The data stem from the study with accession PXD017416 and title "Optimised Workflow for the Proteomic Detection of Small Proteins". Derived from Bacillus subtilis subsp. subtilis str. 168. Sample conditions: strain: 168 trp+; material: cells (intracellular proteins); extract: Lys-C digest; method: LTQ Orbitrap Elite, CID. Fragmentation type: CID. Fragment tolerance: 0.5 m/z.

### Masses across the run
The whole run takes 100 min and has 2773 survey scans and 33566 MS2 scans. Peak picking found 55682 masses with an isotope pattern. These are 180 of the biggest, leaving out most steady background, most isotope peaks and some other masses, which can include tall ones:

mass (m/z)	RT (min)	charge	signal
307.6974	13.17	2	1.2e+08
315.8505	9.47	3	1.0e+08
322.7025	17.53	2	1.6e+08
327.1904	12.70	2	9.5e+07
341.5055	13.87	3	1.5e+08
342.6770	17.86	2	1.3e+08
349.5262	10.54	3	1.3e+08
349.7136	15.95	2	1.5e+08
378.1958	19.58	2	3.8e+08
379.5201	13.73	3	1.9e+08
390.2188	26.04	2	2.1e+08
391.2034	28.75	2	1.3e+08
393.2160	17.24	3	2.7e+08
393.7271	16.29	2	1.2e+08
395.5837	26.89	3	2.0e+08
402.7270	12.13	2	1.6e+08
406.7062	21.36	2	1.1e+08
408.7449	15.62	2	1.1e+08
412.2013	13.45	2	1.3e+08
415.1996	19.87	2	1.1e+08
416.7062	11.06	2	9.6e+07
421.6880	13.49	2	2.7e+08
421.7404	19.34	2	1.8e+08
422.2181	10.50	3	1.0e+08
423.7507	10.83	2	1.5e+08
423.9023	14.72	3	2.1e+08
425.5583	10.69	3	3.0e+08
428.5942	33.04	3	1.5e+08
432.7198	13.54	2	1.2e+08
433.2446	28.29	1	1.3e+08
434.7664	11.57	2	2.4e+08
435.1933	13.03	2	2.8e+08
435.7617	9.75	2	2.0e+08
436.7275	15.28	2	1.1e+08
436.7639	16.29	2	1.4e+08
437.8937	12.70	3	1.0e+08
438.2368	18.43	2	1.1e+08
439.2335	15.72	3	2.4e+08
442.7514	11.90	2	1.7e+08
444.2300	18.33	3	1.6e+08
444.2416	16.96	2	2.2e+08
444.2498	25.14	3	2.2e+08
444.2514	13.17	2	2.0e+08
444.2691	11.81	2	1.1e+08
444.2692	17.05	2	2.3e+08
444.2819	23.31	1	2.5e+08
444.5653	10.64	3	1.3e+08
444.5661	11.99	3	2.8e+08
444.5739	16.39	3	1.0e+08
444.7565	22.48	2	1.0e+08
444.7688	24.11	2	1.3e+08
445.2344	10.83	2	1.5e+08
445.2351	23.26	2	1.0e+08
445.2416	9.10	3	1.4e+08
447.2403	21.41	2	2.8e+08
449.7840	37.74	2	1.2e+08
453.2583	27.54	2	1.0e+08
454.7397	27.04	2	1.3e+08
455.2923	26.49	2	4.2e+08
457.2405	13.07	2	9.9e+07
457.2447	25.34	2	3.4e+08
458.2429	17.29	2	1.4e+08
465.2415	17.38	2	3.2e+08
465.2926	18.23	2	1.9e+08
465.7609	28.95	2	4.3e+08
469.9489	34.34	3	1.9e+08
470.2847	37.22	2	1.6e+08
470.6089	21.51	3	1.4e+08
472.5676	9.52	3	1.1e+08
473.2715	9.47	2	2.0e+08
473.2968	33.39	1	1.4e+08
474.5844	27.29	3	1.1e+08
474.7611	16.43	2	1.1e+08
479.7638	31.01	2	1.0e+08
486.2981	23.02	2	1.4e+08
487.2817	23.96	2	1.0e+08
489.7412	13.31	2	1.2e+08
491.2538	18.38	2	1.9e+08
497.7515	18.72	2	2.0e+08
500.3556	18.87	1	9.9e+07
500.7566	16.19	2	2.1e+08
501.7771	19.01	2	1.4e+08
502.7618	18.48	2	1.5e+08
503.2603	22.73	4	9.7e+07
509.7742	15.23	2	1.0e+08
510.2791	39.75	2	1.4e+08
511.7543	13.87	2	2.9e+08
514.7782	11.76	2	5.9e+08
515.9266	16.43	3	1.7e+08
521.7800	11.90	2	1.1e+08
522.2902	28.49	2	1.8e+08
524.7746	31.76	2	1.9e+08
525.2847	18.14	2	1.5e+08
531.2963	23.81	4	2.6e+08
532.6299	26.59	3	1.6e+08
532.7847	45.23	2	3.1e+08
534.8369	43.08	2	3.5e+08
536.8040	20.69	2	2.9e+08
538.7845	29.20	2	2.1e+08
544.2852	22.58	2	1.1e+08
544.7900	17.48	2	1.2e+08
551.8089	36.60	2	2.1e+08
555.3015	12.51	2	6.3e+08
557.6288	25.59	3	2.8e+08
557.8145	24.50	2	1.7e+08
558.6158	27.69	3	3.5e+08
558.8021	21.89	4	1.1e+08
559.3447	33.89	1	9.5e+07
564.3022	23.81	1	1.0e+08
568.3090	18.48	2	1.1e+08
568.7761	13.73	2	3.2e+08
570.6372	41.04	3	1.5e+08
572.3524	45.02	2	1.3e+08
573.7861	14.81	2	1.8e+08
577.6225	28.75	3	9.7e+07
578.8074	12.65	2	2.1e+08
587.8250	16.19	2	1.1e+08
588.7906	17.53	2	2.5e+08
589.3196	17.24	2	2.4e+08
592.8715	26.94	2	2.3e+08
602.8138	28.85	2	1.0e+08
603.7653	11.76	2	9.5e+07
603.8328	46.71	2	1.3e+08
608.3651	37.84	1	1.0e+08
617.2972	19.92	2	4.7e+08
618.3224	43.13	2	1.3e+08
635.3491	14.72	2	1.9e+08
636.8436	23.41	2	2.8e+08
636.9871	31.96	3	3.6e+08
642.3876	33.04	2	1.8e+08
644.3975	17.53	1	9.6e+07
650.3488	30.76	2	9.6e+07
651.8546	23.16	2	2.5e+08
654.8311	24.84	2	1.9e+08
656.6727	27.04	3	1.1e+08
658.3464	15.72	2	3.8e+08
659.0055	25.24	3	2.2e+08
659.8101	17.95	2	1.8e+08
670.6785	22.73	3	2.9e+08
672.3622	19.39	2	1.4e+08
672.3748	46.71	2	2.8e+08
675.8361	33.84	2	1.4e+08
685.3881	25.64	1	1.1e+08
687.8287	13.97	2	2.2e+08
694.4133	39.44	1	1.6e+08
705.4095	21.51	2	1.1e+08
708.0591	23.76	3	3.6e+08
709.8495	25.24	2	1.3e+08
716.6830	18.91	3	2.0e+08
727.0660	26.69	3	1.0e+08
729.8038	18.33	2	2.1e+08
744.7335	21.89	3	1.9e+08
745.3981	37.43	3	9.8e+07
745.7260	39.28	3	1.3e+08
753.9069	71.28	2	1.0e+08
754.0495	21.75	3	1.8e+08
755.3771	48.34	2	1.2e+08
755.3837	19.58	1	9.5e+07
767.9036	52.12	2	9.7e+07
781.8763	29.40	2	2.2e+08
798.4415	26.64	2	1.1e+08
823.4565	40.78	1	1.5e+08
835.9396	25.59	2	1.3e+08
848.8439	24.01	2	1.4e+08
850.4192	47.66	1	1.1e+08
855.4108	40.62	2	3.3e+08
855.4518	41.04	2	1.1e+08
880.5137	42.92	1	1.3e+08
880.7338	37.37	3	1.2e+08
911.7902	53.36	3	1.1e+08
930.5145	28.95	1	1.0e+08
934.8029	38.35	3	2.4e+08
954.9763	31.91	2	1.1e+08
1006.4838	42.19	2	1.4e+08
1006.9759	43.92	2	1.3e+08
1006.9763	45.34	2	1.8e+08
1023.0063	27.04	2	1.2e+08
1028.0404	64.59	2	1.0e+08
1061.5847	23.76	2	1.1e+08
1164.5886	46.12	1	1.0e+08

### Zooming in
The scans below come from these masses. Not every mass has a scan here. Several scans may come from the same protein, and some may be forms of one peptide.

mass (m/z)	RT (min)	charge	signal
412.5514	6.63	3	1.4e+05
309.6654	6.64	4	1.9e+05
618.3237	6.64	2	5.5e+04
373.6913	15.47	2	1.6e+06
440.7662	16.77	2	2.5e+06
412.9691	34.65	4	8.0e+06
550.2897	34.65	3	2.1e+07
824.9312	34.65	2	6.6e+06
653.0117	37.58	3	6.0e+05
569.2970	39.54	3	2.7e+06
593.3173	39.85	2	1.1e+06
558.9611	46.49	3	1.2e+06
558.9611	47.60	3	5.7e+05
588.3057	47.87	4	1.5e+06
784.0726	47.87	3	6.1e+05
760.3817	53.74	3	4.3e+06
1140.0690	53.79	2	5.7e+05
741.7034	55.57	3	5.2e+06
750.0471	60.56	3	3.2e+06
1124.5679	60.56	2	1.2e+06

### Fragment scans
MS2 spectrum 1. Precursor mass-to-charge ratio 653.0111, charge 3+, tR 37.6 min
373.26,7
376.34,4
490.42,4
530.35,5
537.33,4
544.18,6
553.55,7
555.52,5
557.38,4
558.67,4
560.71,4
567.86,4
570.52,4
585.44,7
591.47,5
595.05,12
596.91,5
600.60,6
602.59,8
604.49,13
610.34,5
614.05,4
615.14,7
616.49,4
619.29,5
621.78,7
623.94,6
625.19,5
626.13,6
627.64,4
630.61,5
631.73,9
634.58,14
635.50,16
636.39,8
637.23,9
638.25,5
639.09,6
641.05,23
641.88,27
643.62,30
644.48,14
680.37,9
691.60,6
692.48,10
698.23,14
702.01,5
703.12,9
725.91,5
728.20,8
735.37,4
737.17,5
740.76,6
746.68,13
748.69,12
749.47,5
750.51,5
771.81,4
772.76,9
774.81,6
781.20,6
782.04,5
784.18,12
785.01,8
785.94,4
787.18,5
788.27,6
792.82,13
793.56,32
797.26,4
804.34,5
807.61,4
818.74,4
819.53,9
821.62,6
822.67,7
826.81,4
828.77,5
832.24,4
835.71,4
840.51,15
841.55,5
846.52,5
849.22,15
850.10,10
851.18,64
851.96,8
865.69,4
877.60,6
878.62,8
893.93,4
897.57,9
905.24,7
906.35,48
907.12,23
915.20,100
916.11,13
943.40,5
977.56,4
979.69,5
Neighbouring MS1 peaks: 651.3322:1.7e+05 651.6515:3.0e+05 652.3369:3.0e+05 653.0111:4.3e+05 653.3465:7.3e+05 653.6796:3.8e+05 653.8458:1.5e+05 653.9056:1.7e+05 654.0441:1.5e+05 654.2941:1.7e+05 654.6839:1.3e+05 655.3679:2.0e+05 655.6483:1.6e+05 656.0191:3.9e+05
Candidate sequences:
  KQDMVQFTTAYRDILK, 99%
Source protein: Methylglyoxal synthase (mgsA, P42980)
Fragment annotation:
373.26 y(3)+
604.49 b(15)+++ or y(15)-H2O+++
728.20 y(12)++
792.82 b(13)++
793.56 y(13)++
840.51 b(14)-H2O++
851.18 y(14)++
878.62 y(7)+
906.35 b(15)++
915.20 y(15)++

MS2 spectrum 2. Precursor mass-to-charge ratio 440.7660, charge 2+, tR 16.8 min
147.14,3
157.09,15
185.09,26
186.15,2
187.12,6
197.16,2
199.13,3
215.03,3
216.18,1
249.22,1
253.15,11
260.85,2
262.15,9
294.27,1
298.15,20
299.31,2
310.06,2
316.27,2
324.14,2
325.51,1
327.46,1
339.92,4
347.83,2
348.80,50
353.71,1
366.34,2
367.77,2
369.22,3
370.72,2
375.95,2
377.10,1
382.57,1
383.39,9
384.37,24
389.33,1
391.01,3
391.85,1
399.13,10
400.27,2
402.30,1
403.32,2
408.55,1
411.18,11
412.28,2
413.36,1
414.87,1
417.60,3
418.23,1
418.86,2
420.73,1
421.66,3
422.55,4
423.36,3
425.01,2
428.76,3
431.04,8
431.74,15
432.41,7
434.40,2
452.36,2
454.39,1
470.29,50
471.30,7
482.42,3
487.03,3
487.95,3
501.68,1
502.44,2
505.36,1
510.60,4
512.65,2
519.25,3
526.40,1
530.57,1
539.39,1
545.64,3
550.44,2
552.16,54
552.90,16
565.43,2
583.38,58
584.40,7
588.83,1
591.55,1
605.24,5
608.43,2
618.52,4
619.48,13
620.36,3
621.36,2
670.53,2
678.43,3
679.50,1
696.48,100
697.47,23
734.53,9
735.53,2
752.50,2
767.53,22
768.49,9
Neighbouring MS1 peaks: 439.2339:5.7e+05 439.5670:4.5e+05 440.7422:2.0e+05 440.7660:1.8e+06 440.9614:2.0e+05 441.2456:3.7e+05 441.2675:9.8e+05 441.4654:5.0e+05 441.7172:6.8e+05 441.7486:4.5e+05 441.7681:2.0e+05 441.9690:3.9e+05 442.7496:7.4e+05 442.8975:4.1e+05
Candidate sequences:
  IALIAHDK, 99%
Source protein: Methylglyoxal synthase (mgsA, P42980)
Fragment annotation:
147.14 y(1)+
157.09 a(2)+
185.09 b(2)+
262.15 y(2)+
298.15 b(3)+
348.80 y(6)++
383.39 a(4)+
384.37 y(7)++
399.13 y(3)+
400.27 y(3)+ isotope
431.74 p-H2O++
470.29 y(4)+
471.30 y(4)+ isotope
482.42 b(5)+
583.38 y(5)+
584.40 y(5)+ isotope
619.48 b(6)+
620.36 b(6)+ isotope
678.43 y(6)-H2O+
679.50 y(6)-H2O+ isotope
696.48 y(6)+
697.47 y(6)+ isotope
734.53 b(7)+
735.53 b(7)+ isotope
767.53 y(7)+
768.49 y(7)+ isotope

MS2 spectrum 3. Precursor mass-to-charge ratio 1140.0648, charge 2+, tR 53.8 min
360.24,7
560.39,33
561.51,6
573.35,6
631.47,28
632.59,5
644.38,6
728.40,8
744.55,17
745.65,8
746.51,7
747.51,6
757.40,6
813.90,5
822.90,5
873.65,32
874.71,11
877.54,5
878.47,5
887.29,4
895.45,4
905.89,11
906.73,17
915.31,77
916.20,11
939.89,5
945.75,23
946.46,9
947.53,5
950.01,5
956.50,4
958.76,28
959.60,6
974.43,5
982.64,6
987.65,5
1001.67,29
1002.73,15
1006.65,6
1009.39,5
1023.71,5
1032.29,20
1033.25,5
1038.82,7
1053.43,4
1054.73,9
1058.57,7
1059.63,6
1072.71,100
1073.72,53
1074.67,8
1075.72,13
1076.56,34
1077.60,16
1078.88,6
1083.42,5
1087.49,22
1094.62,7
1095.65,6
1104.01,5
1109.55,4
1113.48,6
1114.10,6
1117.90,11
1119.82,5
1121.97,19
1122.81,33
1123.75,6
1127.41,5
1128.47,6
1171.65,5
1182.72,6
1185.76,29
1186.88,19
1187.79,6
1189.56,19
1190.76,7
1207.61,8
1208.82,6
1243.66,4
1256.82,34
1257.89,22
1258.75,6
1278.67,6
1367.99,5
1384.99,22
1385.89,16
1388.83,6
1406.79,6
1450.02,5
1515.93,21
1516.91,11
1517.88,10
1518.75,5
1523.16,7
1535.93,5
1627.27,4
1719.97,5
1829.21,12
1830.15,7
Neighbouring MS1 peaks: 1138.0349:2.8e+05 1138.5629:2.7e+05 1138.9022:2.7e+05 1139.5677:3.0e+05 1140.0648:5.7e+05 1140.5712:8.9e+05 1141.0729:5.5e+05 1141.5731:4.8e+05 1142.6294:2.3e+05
Candidate sequences: no reliable match

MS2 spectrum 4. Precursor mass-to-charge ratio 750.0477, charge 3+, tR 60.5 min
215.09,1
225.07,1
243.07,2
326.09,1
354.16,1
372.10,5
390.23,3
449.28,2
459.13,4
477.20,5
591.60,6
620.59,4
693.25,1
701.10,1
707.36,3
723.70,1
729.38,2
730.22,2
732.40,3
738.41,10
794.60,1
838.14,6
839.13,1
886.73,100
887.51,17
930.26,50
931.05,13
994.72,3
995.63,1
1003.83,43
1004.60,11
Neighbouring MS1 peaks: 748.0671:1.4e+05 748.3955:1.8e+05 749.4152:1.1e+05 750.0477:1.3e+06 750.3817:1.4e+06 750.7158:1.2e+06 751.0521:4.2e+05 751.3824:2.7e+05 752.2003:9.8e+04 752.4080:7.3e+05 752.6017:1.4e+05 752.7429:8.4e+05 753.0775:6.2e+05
Candidate sequences:
  [+26.0157]-ESFSPSEMQAIAQELASLRK, 40%
Source protein: UPF0435 protein YfkK (yfkK, O35019), if the peptide is right
Fragment annotation:
243.07 b(2)+
372.10 b(3)-H2O+
390.23 b(3)+
459.13 b(4)-H2O+
477.20 b(4)+
620.59 y(17)+++
886.73 y(16)++
930.26 y(17)++
994.72 y(18)-H2O++
1003.83 y(18)++

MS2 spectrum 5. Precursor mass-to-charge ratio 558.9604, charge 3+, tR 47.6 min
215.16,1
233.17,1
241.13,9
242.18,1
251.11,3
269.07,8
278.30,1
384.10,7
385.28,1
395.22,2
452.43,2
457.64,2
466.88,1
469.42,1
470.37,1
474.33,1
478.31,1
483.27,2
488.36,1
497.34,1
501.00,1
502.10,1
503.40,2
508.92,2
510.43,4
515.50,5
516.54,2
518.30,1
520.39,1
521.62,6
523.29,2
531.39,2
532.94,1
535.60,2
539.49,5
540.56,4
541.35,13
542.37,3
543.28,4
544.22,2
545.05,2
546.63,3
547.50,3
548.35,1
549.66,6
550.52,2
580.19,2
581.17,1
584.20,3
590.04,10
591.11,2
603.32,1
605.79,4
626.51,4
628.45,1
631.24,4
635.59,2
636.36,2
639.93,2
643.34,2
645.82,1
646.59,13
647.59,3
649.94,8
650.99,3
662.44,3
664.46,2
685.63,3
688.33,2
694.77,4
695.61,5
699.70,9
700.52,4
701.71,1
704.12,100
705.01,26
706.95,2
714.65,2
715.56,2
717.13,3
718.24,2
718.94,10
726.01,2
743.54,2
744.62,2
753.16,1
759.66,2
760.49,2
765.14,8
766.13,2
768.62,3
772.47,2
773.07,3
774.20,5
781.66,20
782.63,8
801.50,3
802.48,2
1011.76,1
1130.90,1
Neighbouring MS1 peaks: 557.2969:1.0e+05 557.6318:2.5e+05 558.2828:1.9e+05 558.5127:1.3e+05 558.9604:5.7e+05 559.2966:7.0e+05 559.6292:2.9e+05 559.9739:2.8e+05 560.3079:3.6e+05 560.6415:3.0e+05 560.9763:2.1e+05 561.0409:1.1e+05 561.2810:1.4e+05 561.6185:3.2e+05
Candidate sequences:
  [+26.0157]-IEDLTYLHRMVMK, 70%
Source protein: UPF0435 protein YfkK (yfkK, O35019), if the peptide is right
Fragment annotation:
241.13 a(2)+
251.11 b(2)-H2O+
269.07 b(2)+
384.10 b(3)+
385.28 b(3)+ isotope
539.49 y(8)++
590.04 y(9)++
646.59 y(10)++
649.94 b(10)++
699.70 b(11)++
704.12 y(11)++
765.14 b(12)++
768.62 y(12)++
801.50 y(6)+

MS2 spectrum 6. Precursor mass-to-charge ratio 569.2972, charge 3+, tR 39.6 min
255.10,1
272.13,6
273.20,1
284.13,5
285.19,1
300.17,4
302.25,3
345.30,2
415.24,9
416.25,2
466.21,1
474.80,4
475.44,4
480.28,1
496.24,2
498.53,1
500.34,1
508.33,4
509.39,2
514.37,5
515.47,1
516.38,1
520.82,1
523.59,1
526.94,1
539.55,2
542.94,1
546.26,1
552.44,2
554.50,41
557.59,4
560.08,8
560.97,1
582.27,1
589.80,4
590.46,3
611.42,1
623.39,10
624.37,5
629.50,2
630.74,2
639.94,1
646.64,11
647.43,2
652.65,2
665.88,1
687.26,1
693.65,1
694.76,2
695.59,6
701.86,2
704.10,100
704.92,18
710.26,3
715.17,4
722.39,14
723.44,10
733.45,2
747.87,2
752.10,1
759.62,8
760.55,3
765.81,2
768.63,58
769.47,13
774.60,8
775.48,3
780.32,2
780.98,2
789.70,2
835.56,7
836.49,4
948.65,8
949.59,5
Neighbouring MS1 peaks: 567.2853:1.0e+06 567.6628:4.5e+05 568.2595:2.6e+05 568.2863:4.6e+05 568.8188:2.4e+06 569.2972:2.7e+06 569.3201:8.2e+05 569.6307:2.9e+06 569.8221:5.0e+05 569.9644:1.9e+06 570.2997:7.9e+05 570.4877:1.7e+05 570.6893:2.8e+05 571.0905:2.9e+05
Candidate sequences:
  [+57.0215]-IEDLTYLHRMVMK, 80%
Source protein: UPF0435 protein YfkK (yfkK, O35019), if the peptide is right
Fragment annotation:
272.13 a(2)+
300.17 b(2)+
415.24 b(3)+
416.25 b(3)+ isotope
508.33 y(4)+
509.39 y(4)+ isotope
539.55 y(8)++
589.80 y(9)++
646.64 y(10)++
704.10 y(11)++
759.62 y(12)-H2O++
768.63 y(12)++
780.32 b(12)++

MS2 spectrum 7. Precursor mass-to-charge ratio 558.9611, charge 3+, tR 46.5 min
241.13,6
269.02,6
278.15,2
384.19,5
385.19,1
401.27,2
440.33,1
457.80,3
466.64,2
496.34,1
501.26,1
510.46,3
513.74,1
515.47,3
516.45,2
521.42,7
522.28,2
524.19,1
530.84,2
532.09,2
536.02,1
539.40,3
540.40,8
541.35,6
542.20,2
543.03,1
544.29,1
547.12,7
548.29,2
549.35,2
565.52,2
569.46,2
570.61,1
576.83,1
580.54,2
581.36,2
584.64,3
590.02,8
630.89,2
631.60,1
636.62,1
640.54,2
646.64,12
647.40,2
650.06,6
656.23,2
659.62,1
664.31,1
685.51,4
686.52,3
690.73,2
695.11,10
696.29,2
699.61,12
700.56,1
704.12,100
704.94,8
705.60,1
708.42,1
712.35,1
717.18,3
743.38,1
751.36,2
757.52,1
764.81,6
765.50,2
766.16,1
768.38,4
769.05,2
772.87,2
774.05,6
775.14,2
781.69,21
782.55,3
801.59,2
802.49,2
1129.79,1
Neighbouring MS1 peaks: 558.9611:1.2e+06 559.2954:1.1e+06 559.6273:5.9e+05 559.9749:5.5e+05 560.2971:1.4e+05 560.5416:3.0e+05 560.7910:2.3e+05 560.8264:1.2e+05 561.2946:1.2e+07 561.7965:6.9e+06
Candidate sequences:
  [+26.0157]-IEDLTYLHRMVMK, 75%
Source protein: UPF0435 protein YfkK (yfkK, O35019), if the peptide is right
Fragment annotation:
241.13 a(2)+
269.02 b(2)+
384.19 b(3)+
385.19 b(3)+ isotope
401.27 y(6)++
457.80 y(7)++
539.40 y(8)++
590.02 y(9)++
646.64 y(10)++
650.06 b(10)++
695.11 y(11)-H2O++
699.61 b(11)++
704.12 y(11)++
764.81 b(12)++
768.38 y(12)++

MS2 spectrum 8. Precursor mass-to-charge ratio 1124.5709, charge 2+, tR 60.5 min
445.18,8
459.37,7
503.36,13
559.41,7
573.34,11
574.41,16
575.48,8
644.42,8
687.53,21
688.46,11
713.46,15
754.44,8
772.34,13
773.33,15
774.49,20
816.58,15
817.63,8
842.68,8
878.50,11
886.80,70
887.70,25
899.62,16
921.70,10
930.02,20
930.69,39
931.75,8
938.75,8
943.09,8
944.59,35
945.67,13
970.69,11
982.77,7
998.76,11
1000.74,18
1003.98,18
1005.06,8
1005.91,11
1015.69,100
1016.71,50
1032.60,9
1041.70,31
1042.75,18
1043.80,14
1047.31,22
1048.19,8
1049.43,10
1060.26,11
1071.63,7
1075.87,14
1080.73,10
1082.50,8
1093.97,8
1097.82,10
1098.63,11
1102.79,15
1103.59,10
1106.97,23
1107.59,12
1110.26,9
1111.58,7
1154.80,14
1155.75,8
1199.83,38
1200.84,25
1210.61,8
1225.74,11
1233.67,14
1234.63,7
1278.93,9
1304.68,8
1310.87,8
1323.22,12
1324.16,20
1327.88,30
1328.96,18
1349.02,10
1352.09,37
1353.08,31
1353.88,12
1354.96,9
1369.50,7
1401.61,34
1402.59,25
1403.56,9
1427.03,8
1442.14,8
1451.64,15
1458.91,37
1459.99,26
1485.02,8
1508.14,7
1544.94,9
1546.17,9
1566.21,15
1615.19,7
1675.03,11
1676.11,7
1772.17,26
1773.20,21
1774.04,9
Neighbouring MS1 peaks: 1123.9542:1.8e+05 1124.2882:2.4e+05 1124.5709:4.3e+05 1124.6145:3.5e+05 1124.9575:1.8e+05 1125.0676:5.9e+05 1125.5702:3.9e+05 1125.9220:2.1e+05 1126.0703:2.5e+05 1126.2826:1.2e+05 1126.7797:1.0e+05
Candidate sequences:
  [+26.0157]-ESFSPSEMQAIAQELASLRK, 55%
Source protein: UPF0435 protein YfkK (yfkK, O35019), if the peptide is right
Fragment annotation:
459.37 b(4)-H2O+
503.36 y(4)+
574.41 y(5)+ or b(5)+
687.53 y(6)+
688.46 y(6)+ isotope
772.34 b(7)-H2O+
816.58 y(7)+
817.63 y(7)+ isotope
886.80 y(16)++
944.59 y(8)+
945.67 y(8)+ isotope
1015.69 y(9)+
1016.71 y(9)+ isotope
1047.31 y(19)++
1049.43 b(9)+
1199.83 y(11)+
1200.84 y(11)+ isotope
1233.67 b(11)+
1234.63 b(11)+ isotope
1304.68 b(12)+
1310.87 y(12)-NH3+
1327.88 y(12)+
1328.96 y(12)+ isotope
1458.91 y(13)+
1459.99 y(13)+ isotope
1675.03 y(15)+
1676.11 y(15)+ isotope
1772.17 y(16)+
1773.20 y(16)+ isotope

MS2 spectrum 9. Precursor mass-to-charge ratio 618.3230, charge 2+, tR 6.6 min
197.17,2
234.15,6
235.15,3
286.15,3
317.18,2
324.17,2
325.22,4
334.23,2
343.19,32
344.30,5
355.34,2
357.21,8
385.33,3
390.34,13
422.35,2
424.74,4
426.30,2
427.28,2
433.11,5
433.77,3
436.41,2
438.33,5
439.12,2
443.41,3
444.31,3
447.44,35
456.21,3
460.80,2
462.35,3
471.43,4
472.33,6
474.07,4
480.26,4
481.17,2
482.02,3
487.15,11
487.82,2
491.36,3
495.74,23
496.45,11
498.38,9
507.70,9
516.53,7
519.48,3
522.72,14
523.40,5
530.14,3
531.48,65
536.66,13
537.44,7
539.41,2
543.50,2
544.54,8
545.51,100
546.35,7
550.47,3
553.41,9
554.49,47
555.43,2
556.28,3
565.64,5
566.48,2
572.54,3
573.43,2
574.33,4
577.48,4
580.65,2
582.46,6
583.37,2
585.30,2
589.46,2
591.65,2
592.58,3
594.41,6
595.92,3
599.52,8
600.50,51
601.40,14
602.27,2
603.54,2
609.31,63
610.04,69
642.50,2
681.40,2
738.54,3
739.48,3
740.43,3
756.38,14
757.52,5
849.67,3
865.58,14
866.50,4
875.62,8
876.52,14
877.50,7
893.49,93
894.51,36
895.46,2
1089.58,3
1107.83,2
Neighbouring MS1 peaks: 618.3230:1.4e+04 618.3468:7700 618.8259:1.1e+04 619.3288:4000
Candidate sequences:
  FGHRGSNHPVK, 99%
Source protein: Carbamoyl phosphate synthase pyrimidine-specific small chain (pyrAA, P25993)
Fragment annotation:
324.17 b(3)-H2O+
343.19 y(3)+
447.44 b(8)++
462.35 y(4)-H2O+
495.74 b(9)++
498.38 b(4)+
594.41 y(5)+
609.31 p-H2O++
681.40 y(6)+
756.38 b(7)+
757.52 b(7)+ isotope
876.52 y(8)-H2O+ or b(8)-NH3+
893.49 b(8)+
894.51 y(8)+
895.46 y(8)+ isotope
1089.58 b(10)+

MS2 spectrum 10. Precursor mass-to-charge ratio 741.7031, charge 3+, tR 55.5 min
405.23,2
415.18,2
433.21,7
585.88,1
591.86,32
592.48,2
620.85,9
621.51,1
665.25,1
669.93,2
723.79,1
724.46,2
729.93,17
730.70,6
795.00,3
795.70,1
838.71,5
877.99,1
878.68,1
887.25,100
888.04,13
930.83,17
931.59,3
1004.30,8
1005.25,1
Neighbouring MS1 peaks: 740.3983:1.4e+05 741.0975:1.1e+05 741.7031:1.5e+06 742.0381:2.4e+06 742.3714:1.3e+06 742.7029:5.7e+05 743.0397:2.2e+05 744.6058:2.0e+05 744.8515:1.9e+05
Candidate sequences:
  ESFSPSEMQAIAQ[+0.9840]ELASLRK, 50%
  ESFSPSEMQ[+0.9840]AIAQELASLRK, 30%
Localization is not certain.
Source protein: UPF0435 protein YfkK (yfkK, O35019), if the peptide is right
Fragment annotation for the leading candidate:
433.21 b(4)-H2O+
591.86 y(16)+++
620.85 y(17)+++
669.93 y(18)+++
795.00 y(14)++
838.71 y(15)++
887.25 y(16)++
930.83 y(17)++
1004.30 y(18)++

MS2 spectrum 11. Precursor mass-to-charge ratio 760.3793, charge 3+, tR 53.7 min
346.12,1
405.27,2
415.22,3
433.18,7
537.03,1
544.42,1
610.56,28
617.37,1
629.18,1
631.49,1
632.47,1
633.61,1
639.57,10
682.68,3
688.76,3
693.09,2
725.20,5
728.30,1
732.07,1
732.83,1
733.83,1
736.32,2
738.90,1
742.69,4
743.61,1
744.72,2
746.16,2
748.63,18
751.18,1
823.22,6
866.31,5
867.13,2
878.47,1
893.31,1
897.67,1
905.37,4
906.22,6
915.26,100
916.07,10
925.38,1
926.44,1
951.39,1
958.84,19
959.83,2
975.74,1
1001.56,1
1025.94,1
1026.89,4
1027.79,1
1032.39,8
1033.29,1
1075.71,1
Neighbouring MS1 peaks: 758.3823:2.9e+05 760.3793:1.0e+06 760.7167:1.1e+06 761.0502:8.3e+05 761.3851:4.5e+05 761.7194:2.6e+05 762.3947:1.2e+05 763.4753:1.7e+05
Candidate sequences: none found

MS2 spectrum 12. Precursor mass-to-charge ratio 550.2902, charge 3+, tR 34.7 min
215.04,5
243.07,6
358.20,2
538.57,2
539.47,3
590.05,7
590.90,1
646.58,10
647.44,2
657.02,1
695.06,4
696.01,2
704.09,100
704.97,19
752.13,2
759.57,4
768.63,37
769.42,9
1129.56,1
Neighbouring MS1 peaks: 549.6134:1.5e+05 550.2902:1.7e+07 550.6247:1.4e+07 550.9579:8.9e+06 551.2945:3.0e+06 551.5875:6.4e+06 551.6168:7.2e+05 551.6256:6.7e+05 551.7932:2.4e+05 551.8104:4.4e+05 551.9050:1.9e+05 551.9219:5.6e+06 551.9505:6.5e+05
Candidate sequences:
  IEDLTYLHRMVMK, 99%
Source protein: UPF0435 protein YfkK (yfkK, O35019)
Fragment annotation:
215.04 a(2)+
243.07 b(2)+
358.20 b(3)+
539.47 y(8)++
590.05 y(9)++
646.58 y(10)++
695.06 y(11)-H2O++
704.09 y(11)++
759.57 y(12)-H2O++
768.63 y(12)++

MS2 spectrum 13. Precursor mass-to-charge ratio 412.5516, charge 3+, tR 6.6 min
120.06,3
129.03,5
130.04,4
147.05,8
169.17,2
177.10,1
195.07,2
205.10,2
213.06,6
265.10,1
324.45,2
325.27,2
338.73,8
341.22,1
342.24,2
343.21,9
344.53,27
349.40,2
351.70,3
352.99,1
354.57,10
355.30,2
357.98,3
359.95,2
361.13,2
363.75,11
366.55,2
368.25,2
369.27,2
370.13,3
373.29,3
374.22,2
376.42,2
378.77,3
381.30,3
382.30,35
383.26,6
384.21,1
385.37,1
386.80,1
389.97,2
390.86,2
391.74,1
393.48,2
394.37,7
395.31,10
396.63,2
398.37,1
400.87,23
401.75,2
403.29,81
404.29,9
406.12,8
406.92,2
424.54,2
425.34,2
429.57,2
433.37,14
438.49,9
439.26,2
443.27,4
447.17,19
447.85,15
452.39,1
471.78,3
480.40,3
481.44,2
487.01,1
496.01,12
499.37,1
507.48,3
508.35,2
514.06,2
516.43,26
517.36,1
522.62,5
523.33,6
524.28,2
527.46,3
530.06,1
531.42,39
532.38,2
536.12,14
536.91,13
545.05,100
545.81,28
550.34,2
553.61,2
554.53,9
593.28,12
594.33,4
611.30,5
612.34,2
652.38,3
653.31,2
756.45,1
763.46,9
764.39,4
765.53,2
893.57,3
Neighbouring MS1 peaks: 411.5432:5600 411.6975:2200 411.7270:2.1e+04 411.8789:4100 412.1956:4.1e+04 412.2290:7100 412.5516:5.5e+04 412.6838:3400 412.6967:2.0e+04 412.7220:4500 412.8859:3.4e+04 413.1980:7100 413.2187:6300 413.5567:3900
The same neutral mass as scan 9, at another charge and at about the same time. Shared peaks include that scan's b(8)+, b(8)++, b(9)++ and y(3)+.
Candidate sequences:
  FGHRGSNHPVK, 99%
Source protein: Carbamoyl phosphate synthase pyrimidine-specific small chain (pyrAA, P25993)
Fragment annotation:
147.05 y(1)+
343.21 y(3)+
344.53 y(9)+++
378.77 b(7)++
447.17 b(8)++
447.85 y(8)++
496.01 b(9)++
516.43 y(9)++
545.05 y(10)++
893.57 b(8)+

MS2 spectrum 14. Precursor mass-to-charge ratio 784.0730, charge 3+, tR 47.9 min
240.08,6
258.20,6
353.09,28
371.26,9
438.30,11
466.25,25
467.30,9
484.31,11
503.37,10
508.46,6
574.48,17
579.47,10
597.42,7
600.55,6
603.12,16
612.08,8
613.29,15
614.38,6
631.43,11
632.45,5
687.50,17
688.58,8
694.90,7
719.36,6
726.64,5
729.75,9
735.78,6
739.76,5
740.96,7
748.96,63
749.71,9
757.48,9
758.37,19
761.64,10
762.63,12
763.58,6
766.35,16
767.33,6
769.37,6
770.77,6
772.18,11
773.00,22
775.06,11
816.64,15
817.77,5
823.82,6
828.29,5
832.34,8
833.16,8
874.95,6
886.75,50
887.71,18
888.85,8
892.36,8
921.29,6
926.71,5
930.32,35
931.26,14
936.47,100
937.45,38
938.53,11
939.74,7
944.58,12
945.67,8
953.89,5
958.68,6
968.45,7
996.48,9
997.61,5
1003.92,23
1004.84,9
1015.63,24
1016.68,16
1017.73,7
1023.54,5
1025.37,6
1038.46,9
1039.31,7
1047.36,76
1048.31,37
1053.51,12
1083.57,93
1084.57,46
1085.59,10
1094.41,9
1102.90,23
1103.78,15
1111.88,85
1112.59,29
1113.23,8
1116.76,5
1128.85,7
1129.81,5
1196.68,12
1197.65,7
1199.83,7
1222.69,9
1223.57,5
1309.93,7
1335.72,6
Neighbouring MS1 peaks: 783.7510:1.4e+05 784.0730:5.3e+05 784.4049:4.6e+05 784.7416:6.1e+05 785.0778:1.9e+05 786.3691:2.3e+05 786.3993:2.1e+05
Candidate sequences:
  KESFSPSEMQAIAQELASLRK, 99%
Source protein: UPF0435 protein YfkK (yfkK, O35019)
Fragment annotation:
240.08 b(2)-H2O+
258.20 b(2)+
503.37 y(4)+
508.46 y(9)++
574.48 y(5)+
579.47 b(5)+
600.55 y(11)++
612.08 b(11)++
687.50 y(6)+
688.58 y(6)+ isotope
816.64 y(7)+
817.77 y(7)+ isotope
832.34 b(15)++
886.75 y(16)++
892.36 b(8)+
930.32 y(17)++
944.58 y(8)+
945.67 y(8)+ isotope
1003.92 y(18)++
1015.63 y(9)+
1016.68 y(9)+ isotope
1023.54 b(9)+
1047.36 y(19)++
1102.90 b(20)++ or y(20)-H2O++
1111.88 y(20)++
1128.85 y(10)+
1129.81 y(10)+ isotope
1199.83 y(11)+
1222.69 b(11)+
1223.57 b(11)+ isotope
1335.72 b(12)+

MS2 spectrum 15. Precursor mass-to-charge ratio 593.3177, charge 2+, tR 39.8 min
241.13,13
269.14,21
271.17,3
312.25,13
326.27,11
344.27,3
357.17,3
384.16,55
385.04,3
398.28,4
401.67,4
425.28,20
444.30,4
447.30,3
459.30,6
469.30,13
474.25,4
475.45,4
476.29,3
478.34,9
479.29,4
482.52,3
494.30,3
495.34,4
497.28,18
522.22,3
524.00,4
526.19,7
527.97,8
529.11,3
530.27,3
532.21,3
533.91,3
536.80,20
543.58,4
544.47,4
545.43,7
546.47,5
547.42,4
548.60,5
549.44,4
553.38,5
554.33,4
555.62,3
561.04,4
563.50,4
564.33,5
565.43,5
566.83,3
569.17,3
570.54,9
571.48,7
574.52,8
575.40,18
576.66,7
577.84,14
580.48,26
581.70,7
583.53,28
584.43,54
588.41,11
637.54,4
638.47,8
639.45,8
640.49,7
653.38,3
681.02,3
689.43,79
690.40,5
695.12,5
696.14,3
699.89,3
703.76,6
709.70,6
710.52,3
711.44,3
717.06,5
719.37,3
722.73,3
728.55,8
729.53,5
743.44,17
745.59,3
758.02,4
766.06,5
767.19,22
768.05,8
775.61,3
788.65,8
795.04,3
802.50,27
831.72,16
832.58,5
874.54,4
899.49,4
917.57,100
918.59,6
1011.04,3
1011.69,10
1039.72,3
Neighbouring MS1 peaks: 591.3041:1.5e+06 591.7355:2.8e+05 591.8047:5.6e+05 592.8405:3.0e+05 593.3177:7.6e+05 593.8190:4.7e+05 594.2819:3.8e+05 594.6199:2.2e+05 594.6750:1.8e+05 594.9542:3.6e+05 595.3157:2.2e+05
Candidate sequences:
  [+26.0157]-IEDLTYLHR, 75%
Source protein: UPF0435 protein YfkK (yfkK, O35019), if the peptide is right
Fragment annotation:
241.13 a(2)+
269.14 b(2)+
312.25 y(2)+
384.16 b(3)+
385.04 b(3)+ isotope
425.28 y(3)+
469.30 a(4)+
497.28 b(4)+
584.43 p-H2O++
588.41 y(4)+
689.43 y(5)+
690.40 y(5)+ isotope
743.44 b(6)-H2O+
802.50 y(6)+
874.54 b(7)+
899.49 y(7)-H2O+
917.57 y(7)+
918.59 y(7)+ isotope
1011.69 b(8)+

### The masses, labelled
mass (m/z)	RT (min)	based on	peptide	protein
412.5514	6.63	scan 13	FGHRGSNHPVK	pyrAA
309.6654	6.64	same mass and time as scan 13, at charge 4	FGHRGSNHPVK	pyrAA
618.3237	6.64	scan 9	FGHRGSNHPVK	pyrAA
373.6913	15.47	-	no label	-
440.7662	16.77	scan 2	IALIAHDK	mgsA
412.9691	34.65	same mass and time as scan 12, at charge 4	IEDLTYLHRMVMK	yfkK
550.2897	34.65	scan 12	IEDLTYLHRMVMK	yfkK
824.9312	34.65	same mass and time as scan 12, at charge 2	IEDLTYLHRMVMK	yfkK
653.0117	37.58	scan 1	KQDMVQFTTAYRDILK	mgsA
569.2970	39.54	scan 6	[+57.0215]-IEDLTYLHRMVMK (uncertain)	yfkK, if the peptide is right
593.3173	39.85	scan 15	[+26.0157]-IEDLTYLHR (uncertain)	yfkK, if the peptide is right
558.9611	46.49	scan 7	[+26.0157]-IEDLTYLHRMVMK (uncertain)	yfkK, if the peptide is right
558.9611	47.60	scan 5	[+26.0157]-IEDLTYLHRMVMK (uncertain)	yfkK, if the peptide is right
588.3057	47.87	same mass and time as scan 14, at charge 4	KESFSPSEMQAIAQELASLRK	yfkK
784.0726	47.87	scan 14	KESFSPSEMQAIAQELASLRK	yfkK
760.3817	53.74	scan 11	no label	-
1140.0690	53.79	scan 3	no label	-
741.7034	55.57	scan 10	ESFSPSEMQAIAQ[+0.9840]ELASLRK (only a guess)	yfkK, if the peptide is right
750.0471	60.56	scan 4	[+26.0157]-ESFSPSEMQAIAQELASLRK (only a guess)	yfkK, if the peptide is right
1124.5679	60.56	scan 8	[+26.0157]-ESFSPSEMQAIAQELASLRK (uncertain)	yfkK, if the peptide is right

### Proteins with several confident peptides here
- Scans 1 and 2: 2 peptides of Methylglyoxal synthase (mgsA, P42980). These scans cover residues 3-10 and 12-27 of its 137 residues.
- Scans 12 and 14: 2 peptides of UPF0435 protein YfkK (yfkK, O35019). These scans cover residues 38-71 of its 71 residues. Scans 4, 5, 6, 7, 8, 10 and 15 may belong here too.